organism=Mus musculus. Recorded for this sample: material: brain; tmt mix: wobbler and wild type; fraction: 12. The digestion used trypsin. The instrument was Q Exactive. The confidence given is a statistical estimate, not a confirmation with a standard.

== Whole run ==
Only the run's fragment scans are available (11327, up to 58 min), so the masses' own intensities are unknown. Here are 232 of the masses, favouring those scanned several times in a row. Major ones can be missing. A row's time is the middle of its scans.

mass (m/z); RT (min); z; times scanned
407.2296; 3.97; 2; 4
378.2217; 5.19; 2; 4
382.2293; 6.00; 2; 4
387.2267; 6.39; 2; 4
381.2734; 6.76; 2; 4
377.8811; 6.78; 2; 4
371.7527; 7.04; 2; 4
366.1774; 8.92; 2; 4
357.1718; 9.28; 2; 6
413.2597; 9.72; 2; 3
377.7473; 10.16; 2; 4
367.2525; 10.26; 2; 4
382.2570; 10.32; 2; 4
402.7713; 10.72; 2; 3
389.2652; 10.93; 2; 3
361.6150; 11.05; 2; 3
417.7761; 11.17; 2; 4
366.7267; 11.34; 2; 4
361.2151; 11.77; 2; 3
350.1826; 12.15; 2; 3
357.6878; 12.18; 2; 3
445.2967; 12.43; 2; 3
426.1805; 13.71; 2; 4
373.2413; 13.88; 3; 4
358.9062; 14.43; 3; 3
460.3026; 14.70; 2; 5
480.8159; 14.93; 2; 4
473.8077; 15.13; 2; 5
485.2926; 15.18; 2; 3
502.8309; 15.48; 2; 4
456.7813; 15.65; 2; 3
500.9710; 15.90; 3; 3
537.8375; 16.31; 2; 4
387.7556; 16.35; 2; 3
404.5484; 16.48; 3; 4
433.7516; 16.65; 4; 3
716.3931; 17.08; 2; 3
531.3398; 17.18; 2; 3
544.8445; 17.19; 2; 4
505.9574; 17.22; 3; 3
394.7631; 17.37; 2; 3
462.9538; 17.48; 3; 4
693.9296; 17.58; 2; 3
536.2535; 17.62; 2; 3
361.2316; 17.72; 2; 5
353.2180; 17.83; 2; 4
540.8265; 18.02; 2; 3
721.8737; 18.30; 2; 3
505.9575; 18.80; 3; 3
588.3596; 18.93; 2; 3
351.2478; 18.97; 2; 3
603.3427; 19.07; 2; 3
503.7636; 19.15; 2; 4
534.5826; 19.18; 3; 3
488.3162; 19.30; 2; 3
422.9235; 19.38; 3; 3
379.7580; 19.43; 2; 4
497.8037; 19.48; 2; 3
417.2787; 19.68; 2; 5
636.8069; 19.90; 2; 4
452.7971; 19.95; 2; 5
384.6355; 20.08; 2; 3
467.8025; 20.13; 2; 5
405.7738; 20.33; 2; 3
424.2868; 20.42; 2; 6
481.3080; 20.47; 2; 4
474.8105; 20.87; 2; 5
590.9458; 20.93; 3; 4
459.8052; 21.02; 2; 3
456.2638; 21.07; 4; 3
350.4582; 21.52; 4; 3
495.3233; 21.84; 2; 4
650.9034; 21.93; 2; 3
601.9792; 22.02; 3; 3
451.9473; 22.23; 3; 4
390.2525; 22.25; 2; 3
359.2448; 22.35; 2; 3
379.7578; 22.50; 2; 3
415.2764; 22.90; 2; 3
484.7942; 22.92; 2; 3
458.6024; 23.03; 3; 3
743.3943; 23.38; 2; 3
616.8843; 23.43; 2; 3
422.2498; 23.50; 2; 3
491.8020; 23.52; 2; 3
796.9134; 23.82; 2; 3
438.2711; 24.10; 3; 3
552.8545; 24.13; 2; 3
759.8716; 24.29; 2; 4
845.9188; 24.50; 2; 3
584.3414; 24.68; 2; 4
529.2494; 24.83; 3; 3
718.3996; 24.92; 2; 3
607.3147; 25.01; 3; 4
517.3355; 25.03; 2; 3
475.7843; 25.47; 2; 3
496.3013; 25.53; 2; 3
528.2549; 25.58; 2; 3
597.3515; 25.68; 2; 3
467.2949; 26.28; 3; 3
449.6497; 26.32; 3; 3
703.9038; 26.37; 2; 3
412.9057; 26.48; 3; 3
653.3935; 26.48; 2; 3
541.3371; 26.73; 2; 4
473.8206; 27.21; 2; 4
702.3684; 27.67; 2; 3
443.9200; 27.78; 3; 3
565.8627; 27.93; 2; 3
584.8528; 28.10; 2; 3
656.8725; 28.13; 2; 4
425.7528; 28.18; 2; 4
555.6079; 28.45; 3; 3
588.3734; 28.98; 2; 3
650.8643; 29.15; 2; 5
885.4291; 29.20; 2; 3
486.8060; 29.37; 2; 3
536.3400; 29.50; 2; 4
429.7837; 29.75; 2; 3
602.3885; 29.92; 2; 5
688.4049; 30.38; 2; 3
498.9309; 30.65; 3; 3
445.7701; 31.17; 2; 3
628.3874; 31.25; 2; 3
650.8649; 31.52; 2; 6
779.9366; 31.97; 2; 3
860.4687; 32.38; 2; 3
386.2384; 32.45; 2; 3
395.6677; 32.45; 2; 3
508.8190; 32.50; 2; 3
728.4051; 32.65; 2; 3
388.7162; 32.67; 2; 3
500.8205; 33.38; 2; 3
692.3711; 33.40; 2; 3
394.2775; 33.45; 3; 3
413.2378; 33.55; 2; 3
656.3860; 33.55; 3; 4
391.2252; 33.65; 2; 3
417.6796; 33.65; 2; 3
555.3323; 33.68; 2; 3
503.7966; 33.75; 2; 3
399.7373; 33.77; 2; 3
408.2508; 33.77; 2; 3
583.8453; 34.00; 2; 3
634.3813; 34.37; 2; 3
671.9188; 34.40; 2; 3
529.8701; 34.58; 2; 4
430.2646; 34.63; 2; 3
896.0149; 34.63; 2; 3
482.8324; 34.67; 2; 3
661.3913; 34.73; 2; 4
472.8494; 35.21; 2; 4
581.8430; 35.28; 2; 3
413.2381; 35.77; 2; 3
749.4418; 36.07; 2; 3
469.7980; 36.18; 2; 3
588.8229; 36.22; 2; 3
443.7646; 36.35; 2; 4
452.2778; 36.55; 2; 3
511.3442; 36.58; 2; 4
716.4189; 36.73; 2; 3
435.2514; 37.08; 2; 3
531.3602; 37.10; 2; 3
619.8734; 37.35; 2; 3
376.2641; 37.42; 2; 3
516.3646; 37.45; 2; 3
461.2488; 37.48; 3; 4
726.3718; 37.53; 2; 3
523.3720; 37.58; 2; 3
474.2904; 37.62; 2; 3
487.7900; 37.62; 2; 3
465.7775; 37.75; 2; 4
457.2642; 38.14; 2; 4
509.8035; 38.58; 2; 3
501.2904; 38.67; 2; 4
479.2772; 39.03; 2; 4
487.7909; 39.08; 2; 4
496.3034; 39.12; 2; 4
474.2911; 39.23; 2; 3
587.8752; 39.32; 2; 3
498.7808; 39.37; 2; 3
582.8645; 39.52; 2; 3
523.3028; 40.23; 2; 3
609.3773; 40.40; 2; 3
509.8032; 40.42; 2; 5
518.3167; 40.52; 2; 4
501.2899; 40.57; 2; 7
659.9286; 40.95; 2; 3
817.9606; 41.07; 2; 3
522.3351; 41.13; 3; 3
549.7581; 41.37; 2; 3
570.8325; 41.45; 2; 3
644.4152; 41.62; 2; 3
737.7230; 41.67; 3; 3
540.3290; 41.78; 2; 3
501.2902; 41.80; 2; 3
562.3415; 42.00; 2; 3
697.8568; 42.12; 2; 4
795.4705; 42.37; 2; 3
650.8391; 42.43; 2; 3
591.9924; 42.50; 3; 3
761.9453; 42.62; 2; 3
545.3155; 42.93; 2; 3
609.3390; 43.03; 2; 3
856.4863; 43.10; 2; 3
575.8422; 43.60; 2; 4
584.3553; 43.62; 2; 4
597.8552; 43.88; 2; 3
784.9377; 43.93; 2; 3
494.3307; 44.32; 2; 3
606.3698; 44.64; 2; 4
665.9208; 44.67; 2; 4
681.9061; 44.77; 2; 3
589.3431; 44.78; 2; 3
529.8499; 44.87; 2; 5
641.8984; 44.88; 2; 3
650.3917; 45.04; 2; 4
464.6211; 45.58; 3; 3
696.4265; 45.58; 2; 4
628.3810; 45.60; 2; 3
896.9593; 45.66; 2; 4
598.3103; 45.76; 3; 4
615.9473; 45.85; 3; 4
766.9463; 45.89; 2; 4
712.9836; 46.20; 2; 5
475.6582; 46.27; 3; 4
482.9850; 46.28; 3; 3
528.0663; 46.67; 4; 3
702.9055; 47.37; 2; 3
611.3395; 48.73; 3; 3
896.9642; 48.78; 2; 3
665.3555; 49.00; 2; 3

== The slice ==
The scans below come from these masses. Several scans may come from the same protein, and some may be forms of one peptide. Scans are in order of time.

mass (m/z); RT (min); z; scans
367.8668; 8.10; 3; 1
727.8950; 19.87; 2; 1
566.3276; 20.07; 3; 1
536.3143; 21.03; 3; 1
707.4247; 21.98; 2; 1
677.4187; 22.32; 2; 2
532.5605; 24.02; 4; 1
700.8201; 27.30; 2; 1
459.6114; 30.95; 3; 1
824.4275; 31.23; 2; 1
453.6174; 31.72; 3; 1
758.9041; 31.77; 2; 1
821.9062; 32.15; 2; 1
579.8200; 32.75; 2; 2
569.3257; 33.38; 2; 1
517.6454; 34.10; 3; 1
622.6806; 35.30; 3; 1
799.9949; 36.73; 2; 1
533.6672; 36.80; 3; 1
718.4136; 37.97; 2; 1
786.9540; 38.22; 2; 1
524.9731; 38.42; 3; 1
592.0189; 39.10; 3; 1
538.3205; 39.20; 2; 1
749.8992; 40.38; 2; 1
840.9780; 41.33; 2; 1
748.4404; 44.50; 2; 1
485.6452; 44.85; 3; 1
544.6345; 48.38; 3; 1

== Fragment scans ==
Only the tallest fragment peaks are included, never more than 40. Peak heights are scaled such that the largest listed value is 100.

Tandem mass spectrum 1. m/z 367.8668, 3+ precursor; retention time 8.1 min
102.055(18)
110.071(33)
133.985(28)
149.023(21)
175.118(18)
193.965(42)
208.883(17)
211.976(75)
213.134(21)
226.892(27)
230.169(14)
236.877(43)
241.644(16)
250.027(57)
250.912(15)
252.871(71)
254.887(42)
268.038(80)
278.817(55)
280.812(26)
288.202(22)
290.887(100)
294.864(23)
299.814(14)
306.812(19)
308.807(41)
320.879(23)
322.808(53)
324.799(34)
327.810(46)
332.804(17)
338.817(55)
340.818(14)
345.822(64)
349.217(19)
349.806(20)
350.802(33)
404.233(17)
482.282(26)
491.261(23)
Fragment assignments: y1 +R 175.118, y2 +L 288.202, y3^2 +H 213.134, y4 +G 482.282, y4^2 241.644, b2 +(+229.16)-SS 404.233, b3 +S 491.261, imm. E 102.055, imm. H 110.071, intact tag 230.169
Match: (+229.16)-SSSEGHLR [90%]
Protein: Protein piccolo (Pclo, Q9QYX7)

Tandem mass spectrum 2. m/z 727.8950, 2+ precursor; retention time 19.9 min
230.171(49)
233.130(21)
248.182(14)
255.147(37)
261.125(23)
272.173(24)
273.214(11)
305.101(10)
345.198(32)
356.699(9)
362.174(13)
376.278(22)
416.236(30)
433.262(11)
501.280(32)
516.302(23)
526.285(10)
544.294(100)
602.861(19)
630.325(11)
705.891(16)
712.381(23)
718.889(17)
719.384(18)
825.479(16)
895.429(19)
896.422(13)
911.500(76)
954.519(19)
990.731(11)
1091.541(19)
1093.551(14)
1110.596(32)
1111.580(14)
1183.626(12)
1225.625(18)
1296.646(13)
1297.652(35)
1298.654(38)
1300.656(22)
Fragment assignments: y2 +PR 272.173, y4 +TQ 501.280, y5 +E 630.325, y8 +PAL 911.500, y10 +AQ 1110.596, b1 +(+229.16)-D 345.198, b2 +A 416.236, b3 +Q 544.294, b5 +PA 712.381, b6 +L 825.479, b7 +E 954.519, b9 +TQ 1183.626, y2-17 255.147, b3-18 526.285, a3 516.302, p-18^2 718.889, p-17^2 719.384, intact tag 230.171
Match: (+229.16)-DAQPALETQPR [99%]
Protein: Soluble lamin-associated protein of 75 kDa (Fam169a, Q5XG69)

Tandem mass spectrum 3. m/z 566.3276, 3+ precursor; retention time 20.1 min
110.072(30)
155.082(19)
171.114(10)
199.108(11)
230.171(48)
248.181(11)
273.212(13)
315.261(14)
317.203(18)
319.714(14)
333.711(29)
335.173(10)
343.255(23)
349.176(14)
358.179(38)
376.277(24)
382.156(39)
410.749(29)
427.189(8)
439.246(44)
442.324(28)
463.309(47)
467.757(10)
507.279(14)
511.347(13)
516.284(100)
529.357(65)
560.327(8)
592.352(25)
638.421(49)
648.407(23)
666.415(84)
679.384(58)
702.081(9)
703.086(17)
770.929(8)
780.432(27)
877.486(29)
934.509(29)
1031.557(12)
Fragment assignments: y1 +K(+229.16) 376.277, y2 +S 463.309, y3 +E 592.352, y4 +S 679.384, y5 +T 780.432, y6 +P 877.486, y6^2 439.246, y7 +G 934.509, y7^2 467.757, y8 +P 1031.557, y8^2 516.284, b1 +(+229.16)-I 343.255, b2 +V 442.324, b3 +S 529.357, b4 +H 666.415, b4^2 333.711, b6^2 +PG 410.749, y8-18^2 507.279, b3-18 511.347, b4-18 648.407, a1 315.261, a4 638.421, p-18^3 560.327, int(PG) 155.082, int(PT-28) 171.114, int(PT) 199.108, imm. H 110.072, intact tag 230.171
Match: (+229.16)-IVSHPGPTSESK(+229.16) [99%]
Protein: Protein piccolo (Pclo, Q9QYX7)

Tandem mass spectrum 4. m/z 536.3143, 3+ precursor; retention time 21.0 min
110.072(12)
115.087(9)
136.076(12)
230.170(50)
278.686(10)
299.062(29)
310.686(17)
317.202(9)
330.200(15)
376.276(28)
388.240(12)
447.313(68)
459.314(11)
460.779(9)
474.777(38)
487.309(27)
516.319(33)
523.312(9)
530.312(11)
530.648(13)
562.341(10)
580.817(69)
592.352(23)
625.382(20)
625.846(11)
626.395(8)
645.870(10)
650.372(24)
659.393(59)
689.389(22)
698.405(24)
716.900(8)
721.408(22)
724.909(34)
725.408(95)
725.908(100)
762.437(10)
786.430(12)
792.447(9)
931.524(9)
Fragment assignments: y1 +K(+229.16) 376.276, y3 +SE 592.352, y5 +GH 786.430, b4 625.382, y2-18 487.309, p-18^3 530.312, p-17^3 530.648, imm. H 110.072, intact tag 230.170
Match: (+229.16)-LGPQPVGHSEK(+229.16) [90%]
Protein: Jouberin (Ahi1, Q8K3E5)

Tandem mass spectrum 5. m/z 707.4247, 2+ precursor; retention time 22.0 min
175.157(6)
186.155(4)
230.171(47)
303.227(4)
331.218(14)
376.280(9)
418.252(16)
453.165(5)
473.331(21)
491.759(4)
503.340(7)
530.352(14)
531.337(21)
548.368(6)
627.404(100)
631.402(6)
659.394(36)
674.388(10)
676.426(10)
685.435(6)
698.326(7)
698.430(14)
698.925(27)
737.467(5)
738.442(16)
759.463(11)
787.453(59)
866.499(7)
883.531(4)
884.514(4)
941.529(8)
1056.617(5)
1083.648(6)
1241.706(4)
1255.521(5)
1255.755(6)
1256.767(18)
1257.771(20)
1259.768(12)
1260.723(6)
Fragment assignments: y1 +K(+229.16) 376.280, y2 +P 473.331, y3 +G 530.352, y4 +P 627.404, y6 +QQ 883.531, y8 +SL 1083.648, b1 +(+229.16)-T 331.218, b2 +S 418.252, b3 +L 531.337, b4 +Q 659.394, b5 +Q 787.453, b6 +P 884.514, b7 +G 941.529, y5-17 738.442, b6-18 866.499, a1 303.227, a3 503.340, a4 631.402, a5 759.463, p-18^2 698.430, p-17^2 698.925, intact tag 230.171
Match: (+229.16)-TSLQQPGPK(+229.16) [99%]
Protein: Protein piccolo (Pclo, Q9QYX7)

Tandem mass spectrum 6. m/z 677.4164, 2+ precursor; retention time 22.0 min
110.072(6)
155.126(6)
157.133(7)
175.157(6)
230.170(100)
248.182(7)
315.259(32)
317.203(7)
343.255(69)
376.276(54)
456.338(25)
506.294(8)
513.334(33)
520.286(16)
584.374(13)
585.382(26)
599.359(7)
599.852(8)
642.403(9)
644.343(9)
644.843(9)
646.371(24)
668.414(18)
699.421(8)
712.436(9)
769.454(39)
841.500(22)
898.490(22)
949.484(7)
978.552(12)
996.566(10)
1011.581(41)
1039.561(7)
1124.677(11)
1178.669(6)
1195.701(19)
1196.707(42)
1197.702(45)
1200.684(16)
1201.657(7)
Fragment assignments: y1 +K(+229.16) 376.276, y2 +H 513.334, y3 +A 584.374, y5 +GA 712.436, y6 +G 769.454, y7 +E 898.490, y8 +I 1011.581, y8^2 506.294, b1 +(+229.16)-I 343.255, b2 +I 456.338, b3 +E 585.382, b4 +G 642.403, b5 +G 699.421, b7 +AA 841.500, b8 +H 978.552, a1 315.259, p-18^2 668.414, imm. H 110.072, intact tag 230.170
Match: (+229.16)-IIEGGAAHK(+229.16) [99%]
Protein: Disks large homolog 4 (Dlg4, Q62108) (or a close relative)

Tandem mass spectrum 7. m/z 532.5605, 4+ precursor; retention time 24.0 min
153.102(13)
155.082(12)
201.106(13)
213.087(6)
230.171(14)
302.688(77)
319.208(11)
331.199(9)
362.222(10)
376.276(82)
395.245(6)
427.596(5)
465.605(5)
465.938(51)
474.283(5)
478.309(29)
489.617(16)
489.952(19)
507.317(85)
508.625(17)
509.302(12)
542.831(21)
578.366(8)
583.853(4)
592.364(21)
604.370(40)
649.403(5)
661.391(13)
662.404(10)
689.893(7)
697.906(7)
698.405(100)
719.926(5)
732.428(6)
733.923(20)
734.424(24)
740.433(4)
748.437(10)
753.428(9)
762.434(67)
Fragment assignments: y1 +K(+229.16) 376.276, y2 +M 507.317, y3 +P 604.370, y3^2 302.688, y4 +G 661.391, y4^2 331.199, y5 +A 732.428, b4^2 478.309, b4^3 319.208, b5^2 +E 542.831, b5^3 362.222, b6^2 +V 592.364, b6^3 395.245, b7^3 +P 427.596, b8^2 +D 698.405, b8^3 465.938, b9^2 +A 733.923, b9^3 489.617, b10^2 +G 762.434, b10^3 508.625, b6-17^2 583.853, b8-17^2 689.893, b10-18^2 753.428, int(GP) 155.082, int(PD) 213.087, intact tag 230.171, b9^3 isotope 489.952, b9^2 isotope 734.424
Match: (+229.16)-K(+229.16)RPDEVPDAGPMK(+229.16) [99%]
Protein: a variant or close relative of Neuroplastin (Nptn, P97300)

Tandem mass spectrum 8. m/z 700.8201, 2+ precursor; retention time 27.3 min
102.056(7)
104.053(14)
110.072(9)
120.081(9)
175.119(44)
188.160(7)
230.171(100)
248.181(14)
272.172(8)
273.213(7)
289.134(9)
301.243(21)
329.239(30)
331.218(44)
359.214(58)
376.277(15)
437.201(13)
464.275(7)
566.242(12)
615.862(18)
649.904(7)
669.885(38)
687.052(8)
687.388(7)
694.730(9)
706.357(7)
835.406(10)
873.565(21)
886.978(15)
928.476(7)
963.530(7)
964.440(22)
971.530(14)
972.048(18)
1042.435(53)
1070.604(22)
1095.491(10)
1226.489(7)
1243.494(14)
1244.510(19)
Fragment assignments: y1 +R 175.119, y3 +MM 437.201, y4 +E 566.242, y8 1042.435, b1 +(+229.16)-E 359.214, b4 +PYS 706.357, b5 +E 835.406, b6 +E 964.440, b7 +M 1095.491, y2-17 289.134, a1 331.218, imm. E 102.056, imm. M 104.053, intact tag 230.171
Match: (+229.16)-EPYSEEMMR [99%]
Protein: Tight junction protein 1 (Tjp1, P39447)

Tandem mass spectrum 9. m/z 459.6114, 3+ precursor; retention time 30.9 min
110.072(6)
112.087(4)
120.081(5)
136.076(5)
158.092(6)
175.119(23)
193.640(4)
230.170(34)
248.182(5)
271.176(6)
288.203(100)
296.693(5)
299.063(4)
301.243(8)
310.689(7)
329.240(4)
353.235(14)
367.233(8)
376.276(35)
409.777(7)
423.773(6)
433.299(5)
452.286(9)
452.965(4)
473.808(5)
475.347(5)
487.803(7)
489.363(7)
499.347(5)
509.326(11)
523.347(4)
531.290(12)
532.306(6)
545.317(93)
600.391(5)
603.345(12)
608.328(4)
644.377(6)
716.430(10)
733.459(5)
Fragment assignments: y1 +R 175.119, y2 +L 288.203, y5 +GAD 531.290, y6 +I 644.377, b1^2 +(+229.16)-R 193.640, b3^2 +YA 310.689, b4 +I 733.459, b4^2 367.233, b5^2 +I 423.773, b6^2 +G 452.286, b7^2 +A 487.803, b8^2 +D 545.317, y1-17 158.092, y2-17 271.176, b2-17 532.306, b3-17 603.345, b4-17 716.430, imm. R-17 112.087, imm. Y 136.076, intact tag 230.170
Match: (+229.16)-RYAIIGADLR [99%]
Protein: Leucine carboxyl methyltransferase 1 (Lcmt1, A2RTH5)

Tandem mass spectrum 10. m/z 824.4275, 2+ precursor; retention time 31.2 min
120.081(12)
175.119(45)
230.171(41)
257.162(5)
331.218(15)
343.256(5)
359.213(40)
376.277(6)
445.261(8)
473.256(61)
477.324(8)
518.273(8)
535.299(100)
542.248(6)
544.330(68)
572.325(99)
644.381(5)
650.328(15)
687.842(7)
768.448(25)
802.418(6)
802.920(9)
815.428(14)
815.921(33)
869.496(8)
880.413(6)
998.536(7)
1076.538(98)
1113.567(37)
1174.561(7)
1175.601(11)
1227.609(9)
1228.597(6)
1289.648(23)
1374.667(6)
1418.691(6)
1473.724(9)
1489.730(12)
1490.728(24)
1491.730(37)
Fragment assignments: y1 +R 175.119, y4 +NFV 535.299, y5 +D 650.328, y7 +TE 880.413, y9 +PV 1076.538, y10 +V 1175.601, y11 +N 1289.648, b1 +(+229.16)-E 359.213, b2 +N 473.256, b3 +V 572.325, b5 +PV 768.448, b6 +T 869.496, b7 +E 998.536, b8 +D 1113.567, b9 +N 1227.609, b10 +F 1374.667, y2-17 257.162, y4-17 518.273, a1 331.218, a2 445.261, a3 544.330, p-18^2 815.428, p-17^2 815.921, int(PVTED) 542.248, imm. F 120.081, intact tag 230.171
Match: (+229.16)-ENVPVTEDNFVR [99%]
Protein: Quinone oxidoreductase-like protein 1 (Cryzl1, Q921W4)

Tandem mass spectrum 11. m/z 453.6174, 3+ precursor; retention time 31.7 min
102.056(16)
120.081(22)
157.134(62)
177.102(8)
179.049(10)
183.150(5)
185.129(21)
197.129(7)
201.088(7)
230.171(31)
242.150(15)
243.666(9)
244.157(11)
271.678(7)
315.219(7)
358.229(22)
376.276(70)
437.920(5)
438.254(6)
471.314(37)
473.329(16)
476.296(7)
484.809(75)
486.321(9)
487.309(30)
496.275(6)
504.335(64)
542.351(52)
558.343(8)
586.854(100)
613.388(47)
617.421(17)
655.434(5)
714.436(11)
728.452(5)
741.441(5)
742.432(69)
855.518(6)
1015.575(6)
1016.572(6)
Fragment assignments: y1 +K(+229.16) 376.276, y2 +Q 504.335, y3 +L 617.421, b1 +(+229.16)-Q 358.229, b2 +L 471.314, b3 +A 542.351, b4 +A 613.388, b5 +E 742.432, b6 +L 855.518, y2-17 487.309, y2-17^2 244.157, y4-18 728.452, a5 714.436, int(LA-28) 157.134, int(LA) 185.129, int(AE) 201.088, int(LQ) 242.150, imm. E 102.056, intact tag 230.171
Match: (+229.16)-QLAAELQK(+229.16) [99%]
Protein: Protein piccolo (Pclo, Q9QYX7)

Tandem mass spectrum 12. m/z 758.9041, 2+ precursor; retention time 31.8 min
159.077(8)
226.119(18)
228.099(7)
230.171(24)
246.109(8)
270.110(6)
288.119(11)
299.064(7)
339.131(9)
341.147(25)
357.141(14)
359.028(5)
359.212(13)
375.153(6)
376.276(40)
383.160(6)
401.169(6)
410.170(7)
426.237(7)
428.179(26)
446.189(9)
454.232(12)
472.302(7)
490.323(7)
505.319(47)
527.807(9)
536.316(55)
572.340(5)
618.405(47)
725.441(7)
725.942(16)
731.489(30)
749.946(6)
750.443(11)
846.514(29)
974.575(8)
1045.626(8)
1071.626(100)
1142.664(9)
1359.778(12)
Fragment assignments: y1 +K(+229.16) 376.276, y2 +E 505.319, y3 +L 618.405, y4 +L 731.489, y5 +D 846.514, y6 +Q 974.575, y7 +P 1071.626, y7^2 536.316, y8 +A 1142.664, b2 +TG 159.077, b3 +S 246.109, b4 +E 375.153, b5 +A 446.189, y7-17^2 527.807, b3-18 228.099, b4-18 357.141, b5-18 428.179, int(PQ) 226.119, int(SEA-18) 270.110, int(SEA) 288.119, int(PQD) 341.147, int(PQDL) 454.232, intact tag 230.171
Match: TGSEAPQDLLEK(+229.16) [99%]
Protein: Thimet oligopeptidase (Thop1, Q8C1A5)

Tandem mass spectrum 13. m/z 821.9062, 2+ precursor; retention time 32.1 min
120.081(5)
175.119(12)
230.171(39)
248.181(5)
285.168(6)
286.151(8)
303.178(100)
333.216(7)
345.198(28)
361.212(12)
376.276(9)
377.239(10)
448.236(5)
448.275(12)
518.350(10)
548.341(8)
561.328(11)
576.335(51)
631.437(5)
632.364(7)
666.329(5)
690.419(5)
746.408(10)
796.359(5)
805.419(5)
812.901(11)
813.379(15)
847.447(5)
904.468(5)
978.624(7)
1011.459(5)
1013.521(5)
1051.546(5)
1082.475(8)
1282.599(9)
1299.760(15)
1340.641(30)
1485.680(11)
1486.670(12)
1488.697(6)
Fragment assignments: y1 +R 175.119, y2 +Q 303.178, y7 796.359, y9 +NT 1011.459, y10 +A 1082.475, y12 +SL 1282.599, b1 +(+229.16)-M 361.212, b3 +SL 561.328, b4 +A 632.364, b5 +N 746.408, b6 +T 847.447, b7 +G 904.468, b8 +F 1051.546, b11 +SSD 1340.641, y2-18 285.168, y2-17 286.151, a1 333.216, p-18^2 812.901, imm. F 120.081, intact tag 230.171
Match: (+229.16)-MSLANTGFSSDQR [99%]
Protein: Ras-specific guanine nucleotide-releasing factor 1 (Rasgrf1, P27671)

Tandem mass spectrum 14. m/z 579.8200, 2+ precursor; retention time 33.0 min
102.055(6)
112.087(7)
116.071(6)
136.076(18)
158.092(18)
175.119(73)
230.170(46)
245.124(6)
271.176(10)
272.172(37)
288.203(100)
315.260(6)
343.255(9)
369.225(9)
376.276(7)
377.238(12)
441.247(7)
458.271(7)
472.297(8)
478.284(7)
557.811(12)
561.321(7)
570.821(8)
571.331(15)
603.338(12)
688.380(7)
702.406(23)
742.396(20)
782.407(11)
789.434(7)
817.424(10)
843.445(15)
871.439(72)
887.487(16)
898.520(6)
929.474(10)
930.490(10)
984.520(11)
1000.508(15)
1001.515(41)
Fragment assignments: y1 +R 175.119, y2 +I 288.203, y6 782.407, b1 +(+229.16)-F 377.238, b2 +T 478.284, b4 +TY 742.396, b5 +E 871.439, b6 +I 984.520, y1-17 158.092, y2-17 271.176, b3-18 561.321, a5 843.445, p-18^2 570.821, imm. E 102.055, imm. R-17 112.087, imm. Y 136.076, intact tag 230.170
Match: (+229.16)-FTTYEIR [95%]
Protein: Sorting nexin-3 (Snx3, O70492)

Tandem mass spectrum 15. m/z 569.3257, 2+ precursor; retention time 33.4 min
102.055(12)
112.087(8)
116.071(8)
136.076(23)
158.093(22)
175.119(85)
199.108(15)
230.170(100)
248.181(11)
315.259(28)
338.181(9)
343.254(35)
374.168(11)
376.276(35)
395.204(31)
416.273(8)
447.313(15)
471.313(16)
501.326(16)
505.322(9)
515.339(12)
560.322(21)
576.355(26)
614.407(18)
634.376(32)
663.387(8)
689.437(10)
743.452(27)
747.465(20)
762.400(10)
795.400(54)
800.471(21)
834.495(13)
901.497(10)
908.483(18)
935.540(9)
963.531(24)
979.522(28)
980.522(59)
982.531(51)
Fragment assignments: y1 +R 175.119, y2 +Y 338.181, y3 +G 395.204, y7 795.400, b1 +(+229.16)-I 343.254, b3 +SA 501.326, b4 +L 614.407, b5 +E 743.452, b6 +G 800.471, b7 +Y 963.531, y1-17 158.093, a1 315.259, a7 935.540, p-18^2 560.322, imm. E 102.055, imm. R-17 112.087, imm. Y 136.076, intact tag 230.170
Match: (+229.16)-ISALEGYR [98%]
Protein: Asparagine--tRNA ligase, cytoplasmic (Nars1, Q8BP47)

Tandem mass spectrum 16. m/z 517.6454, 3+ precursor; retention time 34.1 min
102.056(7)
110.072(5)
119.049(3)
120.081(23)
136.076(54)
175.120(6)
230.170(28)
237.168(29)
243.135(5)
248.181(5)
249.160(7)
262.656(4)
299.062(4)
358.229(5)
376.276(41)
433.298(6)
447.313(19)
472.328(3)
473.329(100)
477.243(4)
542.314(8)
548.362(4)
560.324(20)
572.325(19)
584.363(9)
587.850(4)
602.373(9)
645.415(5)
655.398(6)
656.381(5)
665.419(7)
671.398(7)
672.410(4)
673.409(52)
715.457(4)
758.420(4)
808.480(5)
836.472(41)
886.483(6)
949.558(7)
Fragment assignments: y1 +K(+229.16) 376.276, y2 +P 473.329, y2^2 237.168, y3 +E 602.373, y4 +L 715.457, b1 +(+229.16)-Q 358.229, b3 +TT 560.324, b4 +L 673.409, b5 +Y 836.472, b6 +L 949.558, y3-18 584.363, b3-18 542.314, b4-18 655.398, b4-17 656.381, a4 645.415, a5 808.480, int(LE) 243.135, imm. E 102.056, imm. Y 136.076, intact tag 230.170
Match: (+229.16)-QTTLYLEPK(+229.16) [99%]
Protein: Protein piccolo (Pclo, Q9QYX7)

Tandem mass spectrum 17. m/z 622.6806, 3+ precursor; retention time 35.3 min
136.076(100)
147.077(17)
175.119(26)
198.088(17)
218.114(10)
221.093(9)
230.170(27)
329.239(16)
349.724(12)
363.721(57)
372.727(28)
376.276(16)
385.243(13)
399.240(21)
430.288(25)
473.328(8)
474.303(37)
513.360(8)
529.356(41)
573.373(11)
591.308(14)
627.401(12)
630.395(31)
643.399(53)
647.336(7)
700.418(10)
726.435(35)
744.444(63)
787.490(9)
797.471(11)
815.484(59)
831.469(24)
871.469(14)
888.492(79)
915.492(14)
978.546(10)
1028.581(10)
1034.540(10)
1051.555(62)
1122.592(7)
Fragment assignments: y1 +R 175.119, y4 +SVL 474.303, y5 +V 573.373, y6 +G 630.395, y8 +SN 831.469, y9 +G 888.492, y10 +Y 1051.555, b1 +(+229.16)-V 329.239, b2 +T 430.288, b3 +V 529.356, b4 +N 643.399, b5 +T 744.444, b6 +A 815.484, b7 +Y 978.546, b9 +GS 1122.592, y7-18^2 363.721, y9-17 871.469, b5-18 726.435, b6-18 797.471, a6 787.490, int(YG) 221.093, imm. Y 136.076, intact tag 230.170
Match: (+229.16)-VTVNTAYGSNGVSVLR [99%]
Protein: Neuroplastin (Nptn, P97300)

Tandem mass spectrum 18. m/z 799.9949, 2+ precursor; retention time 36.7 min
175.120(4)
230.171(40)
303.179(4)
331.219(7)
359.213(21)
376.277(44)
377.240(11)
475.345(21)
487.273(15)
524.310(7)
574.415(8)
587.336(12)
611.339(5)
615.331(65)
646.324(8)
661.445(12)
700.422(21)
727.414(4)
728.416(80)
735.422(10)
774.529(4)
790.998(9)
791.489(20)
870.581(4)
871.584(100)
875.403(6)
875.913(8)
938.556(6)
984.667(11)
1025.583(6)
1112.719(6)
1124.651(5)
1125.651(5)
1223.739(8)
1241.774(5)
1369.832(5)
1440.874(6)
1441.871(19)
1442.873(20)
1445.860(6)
Fragment assignments: y1 +K(+229.16) 376.277, y2 +V 475.345, y3 +V 574.415, y4 +S 661.445, y5 +L 774.529, y6 +P 871.584, y7 +I 984.667, y8 +Q 1112.719, b1 +(+229.16)-E 359.213, b2 +Q 487.273, b3 +Q 615.331, b4 +I 728.416, b6 +PL 938.556, b7 +S 1025.583, b8 +V 1124.651, a1 331.219, a3 587.336, a4 700.422, p-18^2 790.998, p-17^2 791.489, intact tag 230.171, b8 isotope 1125.651
Match: (+229.16)-EQQIPLSVVK(+229.16) [99%]
Protein: Voltage-dependent calcium channel subunit alpha-2/delta-3 (Cacna2d3, Q9Z1L5)

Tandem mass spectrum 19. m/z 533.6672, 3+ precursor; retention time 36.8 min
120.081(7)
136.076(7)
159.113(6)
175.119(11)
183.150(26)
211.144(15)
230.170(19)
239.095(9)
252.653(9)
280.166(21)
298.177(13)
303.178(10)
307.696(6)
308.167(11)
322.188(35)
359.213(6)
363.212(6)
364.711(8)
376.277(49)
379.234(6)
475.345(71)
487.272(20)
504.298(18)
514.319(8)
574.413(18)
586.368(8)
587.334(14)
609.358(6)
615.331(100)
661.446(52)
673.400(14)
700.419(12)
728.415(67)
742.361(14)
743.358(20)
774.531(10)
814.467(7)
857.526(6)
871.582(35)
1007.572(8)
Same neutral mass as scan 18, at another charge and at about the same time. The peaks in common include that scan's b3, b4, y1, y2, y3, y4, y5 and y6.
Fragment assignments: y1 +K(+229.16) 376.277, y2 +V 475.345, y3 +V 574.413, y4 +S 661.446, y5 +L 774.531, y6 +P 871.582, b1 +(+229.16)-E 359.213, b2 +Q 487.272, b3 +Q 615.331, b4 +I 728.415, b7-18 1007.572, a3 587.334, a4 700.419, int(IP-28) 183.150, int(IP) 211.144, int(PLS-18) 280.166, int(PLS) 298.177, intact tag 230.170
Match: (+229.16)-EQQIPLSVVK(+229.16) [99%]
Protein: Voltage-dependent calcium channel subunit alpha-2/delta-3 (Cacna2d3, Q9Z1L5)

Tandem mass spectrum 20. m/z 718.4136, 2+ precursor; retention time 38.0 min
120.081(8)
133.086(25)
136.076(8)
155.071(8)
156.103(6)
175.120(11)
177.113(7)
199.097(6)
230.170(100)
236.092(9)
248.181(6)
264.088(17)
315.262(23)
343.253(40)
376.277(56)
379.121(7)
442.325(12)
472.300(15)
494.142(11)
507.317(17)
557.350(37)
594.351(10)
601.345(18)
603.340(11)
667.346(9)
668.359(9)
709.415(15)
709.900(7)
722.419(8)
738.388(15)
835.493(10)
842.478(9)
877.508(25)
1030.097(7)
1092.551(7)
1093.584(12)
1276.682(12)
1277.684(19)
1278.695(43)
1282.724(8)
Fragment assignments: y1 +K(+229.16) 376.277, y2 +M 507.317, y3 +S 594.351, y4 +Q 722.419, y5 +L 835.493, y7 +EE 1093.584, b1 +(+229.16)-L 343.253, b2 +E 472.300, b3 +E 601.345, b5 +LQ 842.478, a1 315.262, p-18^2 709.415, p-17^2 709.900, intact tag 230.170
Match: (+229.16)-LEELQSMK(+229.16) [99%]
Protein: Protein piccolo (Pclo, Q9QYX7)

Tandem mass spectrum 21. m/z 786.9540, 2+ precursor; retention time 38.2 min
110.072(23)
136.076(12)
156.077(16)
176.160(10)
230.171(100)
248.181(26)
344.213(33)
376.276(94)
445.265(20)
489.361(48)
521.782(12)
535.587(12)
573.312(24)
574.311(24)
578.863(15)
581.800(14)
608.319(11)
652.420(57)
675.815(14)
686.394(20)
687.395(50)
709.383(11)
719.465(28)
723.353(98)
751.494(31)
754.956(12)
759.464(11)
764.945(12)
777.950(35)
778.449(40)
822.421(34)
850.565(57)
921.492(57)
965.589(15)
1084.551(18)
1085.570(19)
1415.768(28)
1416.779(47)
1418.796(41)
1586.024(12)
Fragment assignments: y1 +K(+229.16) 376.276, y2 +L 489.361, y3 +Y 652.420, y4 +V 751.494, y5 +V 850.565, y6 +D 965.589, b1 +(+229.16)-N 344.213, b2 +T 445.265, b3 +Y 608.319, b4 +D 723.353, b5 +V 822.421, b6 +V 921.492, b7 +Y 1084.551, p-18^2 777.950, p-17^2 778.449, imm. Y 136.076, intact tag 230.171
Match: (+229.16)-NTYDVVYLK(+229.16) [99%]
Protein: Disks large homolog 4 (Dlg4, Q62108)

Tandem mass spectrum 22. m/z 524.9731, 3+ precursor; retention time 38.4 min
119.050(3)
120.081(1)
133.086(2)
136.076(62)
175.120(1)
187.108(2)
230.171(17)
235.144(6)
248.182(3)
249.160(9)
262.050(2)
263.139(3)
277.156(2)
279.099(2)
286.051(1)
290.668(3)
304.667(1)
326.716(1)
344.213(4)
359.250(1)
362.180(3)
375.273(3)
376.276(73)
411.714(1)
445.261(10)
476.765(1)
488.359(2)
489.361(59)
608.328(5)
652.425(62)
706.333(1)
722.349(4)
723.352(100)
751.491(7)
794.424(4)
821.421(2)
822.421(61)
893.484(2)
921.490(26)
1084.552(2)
Same neutral mass as scan 21, at another charge and at about the same time. Recurring here: scan 21's b4, b5, b6, b7, y1, y2, y3 and y4.
Fragment assignments: y1 +K(+229.16) 376.276, y2 +L 489.361, y3 +Y 652.425, y3^2 326.716, y4 +V 751.491, b1 +(+229.16)-N 344.213, b2 +T 445.261, b3 +Y 608.328, b4 +D 723.352, b5 +V 822.421, b6 +V 921.490, b7 +Y 1084.552, y1-17 359.250, b4-17 706.333, a5 794.424, int(VY-28) 235.144, int(YL-28) 249.160, int(VY) 263.139, int(YL) 277.156, int(YD) 279.099, imm. Y 136.076, intact tag 230.171
Match: (+229.16)-NTYDVVYLK(+229.16) [99%]
Protein: Disks large homolog 4 (Dlg4, Q62108)

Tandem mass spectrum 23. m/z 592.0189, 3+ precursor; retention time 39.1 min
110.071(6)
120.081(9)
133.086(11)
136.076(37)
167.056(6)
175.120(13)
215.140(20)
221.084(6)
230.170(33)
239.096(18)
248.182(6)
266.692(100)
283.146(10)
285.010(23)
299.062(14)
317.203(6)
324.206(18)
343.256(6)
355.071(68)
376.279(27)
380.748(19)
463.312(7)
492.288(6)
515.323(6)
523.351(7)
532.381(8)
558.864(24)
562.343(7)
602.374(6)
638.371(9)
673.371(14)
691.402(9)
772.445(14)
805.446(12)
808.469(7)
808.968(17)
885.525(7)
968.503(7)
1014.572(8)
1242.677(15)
Fragment assignments: y1 +R 175.120, y2 +K(+229.16) 532.381, y2^2 266.692, y3^2 +N(+0.98) 324.206, y4^2 +I 380.748, b1 +(+229.16)-S 317.203, b4 +LEN 673.371, b5 +V 772.445, b6 +L 885.525, b7 +E 1014.572, b9 +IN(+0.98) 1242.677, intact tag 230.170
Match: (+229.16)-SLENVLEIN(+0.98)K(+229.16)R [99%]
Protein: Disks large homolog 4 (Dlg4, Q62108)

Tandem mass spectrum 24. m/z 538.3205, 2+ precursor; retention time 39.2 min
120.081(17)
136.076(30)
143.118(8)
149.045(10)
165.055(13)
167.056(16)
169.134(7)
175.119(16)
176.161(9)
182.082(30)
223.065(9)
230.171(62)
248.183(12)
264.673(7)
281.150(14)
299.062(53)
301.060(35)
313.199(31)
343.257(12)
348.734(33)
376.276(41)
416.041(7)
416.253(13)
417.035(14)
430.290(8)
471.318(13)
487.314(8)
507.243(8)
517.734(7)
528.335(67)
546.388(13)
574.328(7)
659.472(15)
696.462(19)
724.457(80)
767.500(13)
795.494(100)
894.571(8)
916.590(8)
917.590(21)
Fragment assignments: y1 +Y 182.082, y2 +V 281.150, b1 +(+229.16)-L 343.257, b2 +Q 471.318, b3 +G 528.335, b5 +PV 724.457, b6 +A 795.494, b7 +V 894.571, a5 696.462, a6 767.500, imm. Y 136.076, intact tag 230.171
Match: (+229.16)-LQGPVAVY [99%]
Protein: Neural cell adhesion molecule 1 (Ncam1, P13595)

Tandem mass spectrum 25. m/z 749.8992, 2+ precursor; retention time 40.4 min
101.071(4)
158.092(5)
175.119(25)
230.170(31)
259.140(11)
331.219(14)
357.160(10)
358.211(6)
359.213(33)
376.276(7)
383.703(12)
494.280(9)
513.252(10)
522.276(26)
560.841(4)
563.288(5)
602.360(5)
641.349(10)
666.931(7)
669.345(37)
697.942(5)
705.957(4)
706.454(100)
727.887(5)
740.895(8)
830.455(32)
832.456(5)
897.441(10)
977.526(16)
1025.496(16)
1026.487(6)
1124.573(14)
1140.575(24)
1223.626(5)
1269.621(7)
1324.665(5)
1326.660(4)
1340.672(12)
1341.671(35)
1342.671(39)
Fragment assignments: y1 +R 175.119, y5 602.360, y7 +PM 830.455, y8 +F 977.526, y9 +Y 1140.575, b1 +(+229.16)-E 359.213, b2 +Y 522.276, b3 +F 669.345, b5 +PM 897.441, b6 +Q 1025.496, b7 +V 1124.573, b8 +V 1223.626, b9 +T 1324.665, y1-17 158.092, y2-17 259.140, y3-17 358.211, a1 331.219, a2 494.280, a3 641.349, p-18^2 740.895, int(PMQ) 357.160, imm. Q 101.071, intact tag 230.170
Match: (+229.16)-EYFPMQVVTR [99%]
Protein: Thimet oligopeptidase (Thop1, Q8C1A5)

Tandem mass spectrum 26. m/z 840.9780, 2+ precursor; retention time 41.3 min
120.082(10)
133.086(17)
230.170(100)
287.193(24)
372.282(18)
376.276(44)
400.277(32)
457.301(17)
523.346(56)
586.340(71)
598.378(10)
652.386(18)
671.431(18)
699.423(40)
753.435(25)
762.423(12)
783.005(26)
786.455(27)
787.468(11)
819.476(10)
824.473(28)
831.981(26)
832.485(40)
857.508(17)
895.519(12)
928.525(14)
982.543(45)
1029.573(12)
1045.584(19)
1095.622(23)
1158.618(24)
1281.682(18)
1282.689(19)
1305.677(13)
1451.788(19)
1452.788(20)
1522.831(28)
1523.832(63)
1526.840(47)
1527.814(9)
Fragment assignments: y1 +K(+229.16) 376.276, y2 +F 523.346, y3 +E 652.386, y4 +T 753.435, y5 +A 824.473, y6 +A 895.519, y7 +S 982.543, y8 +I 1095.622, y10 +GE 1281.682, b1 +(+229.16)-G 287.193, b2 +L 400.277, b3 +G 457.301, b4 +E 586.340, b5 +I 699.423, b6 +S 786.455, b8 +AA 928.525, b9 +T 1029.573, b10 +E 1158.618, b11 +F 1305.677, a2 372.282, a5 671.431, p-18^2 831.981, imm. F 120.082, intact tag 230.170, p-18^2 isotope 832.485, y10 isotope 1282.689
Match: (+229.16)-GLGEISAATEFK(+229.16) [99%]
Protein: Neural cell adhesion molecule 1 (Ncam1, P13595)

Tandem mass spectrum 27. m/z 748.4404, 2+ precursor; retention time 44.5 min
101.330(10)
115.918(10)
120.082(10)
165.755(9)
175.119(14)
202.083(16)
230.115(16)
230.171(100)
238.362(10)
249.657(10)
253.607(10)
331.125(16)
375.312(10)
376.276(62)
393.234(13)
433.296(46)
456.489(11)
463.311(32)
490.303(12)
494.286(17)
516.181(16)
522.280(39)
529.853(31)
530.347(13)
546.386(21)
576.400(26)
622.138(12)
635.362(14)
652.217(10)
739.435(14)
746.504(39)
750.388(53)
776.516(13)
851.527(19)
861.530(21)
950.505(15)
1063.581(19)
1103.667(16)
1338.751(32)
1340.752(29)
Fragment assignments: y1 +K(+229.16) 376.276, y2 +G 433.296, y3 +I 546.386, y5 +SL 746.504, y6 +D 861.530, y8 +EI 1103.667, b1 +(+229.16)-Y 393.234, b2 +E 522.280, b3 +I 635.362, b4 +D 750.388, b6 +SL 950.505, b7 +I 1063.581, a2 494.286, p-18^2 739.435, intact tag 230.171
Match: (+229.16)-YEIDSLIGK(+229.16) [99%]
Protein: Dual specificity tyrosine-phosphorylation-regulated kinase 1A (Dyrk1a, Q61214) (or a close relative)

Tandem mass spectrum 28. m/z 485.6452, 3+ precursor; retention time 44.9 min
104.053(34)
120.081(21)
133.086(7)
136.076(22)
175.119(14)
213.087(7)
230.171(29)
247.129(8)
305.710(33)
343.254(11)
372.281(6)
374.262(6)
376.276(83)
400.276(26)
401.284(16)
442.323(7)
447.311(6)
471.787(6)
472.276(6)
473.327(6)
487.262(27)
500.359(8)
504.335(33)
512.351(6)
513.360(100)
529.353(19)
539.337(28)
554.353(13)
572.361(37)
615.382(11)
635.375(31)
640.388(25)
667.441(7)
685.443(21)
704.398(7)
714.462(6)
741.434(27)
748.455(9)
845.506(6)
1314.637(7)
Fragment assignments: y1 +K(+229.16) 376.276, y2 +Q 504.335, y3 +M 635.375, y4 +L 748.455, y5 +P 845.506, y6^2 +P 471.787, b2 +(+229.16)-GI 400.276, b3 +L 513.360, a2 372.281, imm. M 104.053, intact tag 230.171
Match: (+229.16)-GILPPLMQK(+229.16) [98%]
Protein: Mitochondrial nicotinamide adenine dinucleotide transporter SLC25A51 (Slc25a51, Q5HZI9)

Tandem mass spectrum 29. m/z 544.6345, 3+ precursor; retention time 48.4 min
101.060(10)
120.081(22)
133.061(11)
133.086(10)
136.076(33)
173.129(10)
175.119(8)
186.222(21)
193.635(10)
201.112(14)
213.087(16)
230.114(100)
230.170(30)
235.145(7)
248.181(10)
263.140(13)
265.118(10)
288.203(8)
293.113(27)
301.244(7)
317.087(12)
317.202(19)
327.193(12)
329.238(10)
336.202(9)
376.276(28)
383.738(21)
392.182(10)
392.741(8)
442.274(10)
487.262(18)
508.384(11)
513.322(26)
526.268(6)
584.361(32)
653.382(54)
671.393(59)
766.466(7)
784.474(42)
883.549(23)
Fragment assignments: y1 +N 133.061, y2 +P 230.114, b1 +(+229.16)-S 317.202, b3 +PV 513.322, b4 +A 584.361, b5 +S 671.393, b6 +I 784.474, b7 +V 883.549, y2-17 213.087, b5-18 653.382, b6-18 766.466, int(VY-28) 235.145, int(VY) 263.140, int(YE-28) 265.118, int(YE) 293.113, int(VYE) 392.182, imm. Y 136.076, intact tag 230.170
Match: (+229.16)-SPVASIVYELNPN [99%]
Protein: Asparagine--tRNA ligase, cytoplasmic (Nars1, Q8BP47)

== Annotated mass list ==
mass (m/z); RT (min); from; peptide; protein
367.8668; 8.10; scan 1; (+229.16)-SSSEGHLR; Pclo
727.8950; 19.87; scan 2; (+229.16)-DAQPALETQPR; Fam169a
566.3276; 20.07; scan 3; (+229.16)-IVSHPGPTSESK(+229.16); Pclo
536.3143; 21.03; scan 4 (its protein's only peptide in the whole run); (+229.16)-LGPQPVGHSEK(+229.16); Ahi1 (rests on one peptide)
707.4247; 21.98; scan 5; (+229.16)-TSLQQPGPK(+229.16); Pclo
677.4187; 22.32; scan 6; (+229.16)-IIEGGAAHK(+229.16); Dlg4 (or a close relative)
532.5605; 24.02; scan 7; (+229.16)-K(+229.16)RPDEVPDAGPMK(+229.16); a variant or close relative of Nptn
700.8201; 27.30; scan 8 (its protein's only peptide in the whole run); (+229.16)-EPYSEEMMR; Tjp1 (rests on one peptide)
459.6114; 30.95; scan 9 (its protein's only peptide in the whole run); (+229.16)-RYAIIGADLR; Lcmt1 (rests on one peptide)
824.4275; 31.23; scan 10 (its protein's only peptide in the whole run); (+229.16)-ENVPVTEDNFVR; Cryzl1 (rests on one peptide)
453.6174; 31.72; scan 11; (+229.16)-QLAAELQK(+229.16); Pclo
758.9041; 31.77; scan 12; TGSEAPQDLLEK(+229.16); Thop1
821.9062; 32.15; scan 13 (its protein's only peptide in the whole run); (+229.16)-MSLANTGFSSDQR; Rasgrf1 (rests on one peptide)
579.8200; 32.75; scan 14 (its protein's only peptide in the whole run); (+229.16)-FTTYEIR; Snx3 (rests on one peptide)
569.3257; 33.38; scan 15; (+229.16)-ISALEGYR; Nars1
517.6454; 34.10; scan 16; (+229.16)-QTTLYLEPK(+229.16); Pclo
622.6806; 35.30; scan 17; (+229.16)-VTVNTAYGSNGVSVLR; Nptn
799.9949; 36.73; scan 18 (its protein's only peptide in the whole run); (+229.16)-EQQIPLSVVK(+229.16); Cacna2d3 (rests on one peptide)
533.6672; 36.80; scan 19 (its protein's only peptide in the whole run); (+229.16)-EQQIPLSVVK(+229.16); Cacna2d3 (rests on one peptide)
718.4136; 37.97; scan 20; (+229.16)-LEELQSMK(+229.16); Pclo
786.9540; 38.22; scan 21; (+229.16)-NTYDVVYLK(+229.16); Dlg4
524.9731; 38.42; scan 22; (+229.16)-NTYDVVYLK(+229.16); Dlg4
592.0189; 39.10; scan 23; (+229.16)-SLENVLEIN(+0.98)K(+229.16)R; Dlg4
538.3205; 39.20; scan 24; (+229.16)-LQGPVAVY; Ncam1
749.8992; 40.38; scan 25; (+229.16)-EYFPMQVVTR; Thop1
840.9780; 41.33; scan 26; (+229.16)-GLGEISAATEFK(+229.16); Ncam1
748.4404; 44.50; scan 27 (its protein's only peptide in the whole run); (+229.16)-YEIDSLIGK(+229.16); Dyrk1a (or a close relative) (rests on one peptide)
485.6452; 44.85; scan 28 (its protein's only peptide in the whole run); (+229.16)-GILPPLMQK(+229.16); Slc25a51 (rests on one peptide)
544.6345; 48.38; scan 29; (+229.16)-SPVASIVYELNPN; Nars1

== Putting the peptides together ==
- Scans 1, 3, 5, 11, 16 and 20: 6 peptides of Protein piccolo (Pclo, Q9QYX7). These scans cover residues 319-327, 773-784, 3186-3193, 3893-3901, 4551-4558 and 4812-4819 of its 5068 residues.
- Scans 6, 21, 22 and 23: 3 peptides of Disks large homolog 4 (Dlg4, Q62108). These scans cover residues 194-202, 234-242 and 654-664 of its 724 residues. 1 of the peptides could also come from a close relative.
- Scans 7 and 17: 2 peptides of Neuroplastin (Nptn, P97300) or of its close relatives.
- Scans 12 and 25: 2 peptides of Thimet oligopeptidase (Thop1, Q8C1A5). These scans cover residues 358-367 and 527-538 of its 687 residues.
- Scans 15 and 29: 2 peptides of Asparagine--tRNA ligase, cytoplasmic (Nars1, Q8BP47). These scans cover residues 128-135 and 379-391 of its 559 residues.
- Scans 24 and 26: 2 peptides of Neural cell adhesion molecule 1 (Ncam1, P13595). These scans cover residues 409-416 and 584-595 of its 1115 residues.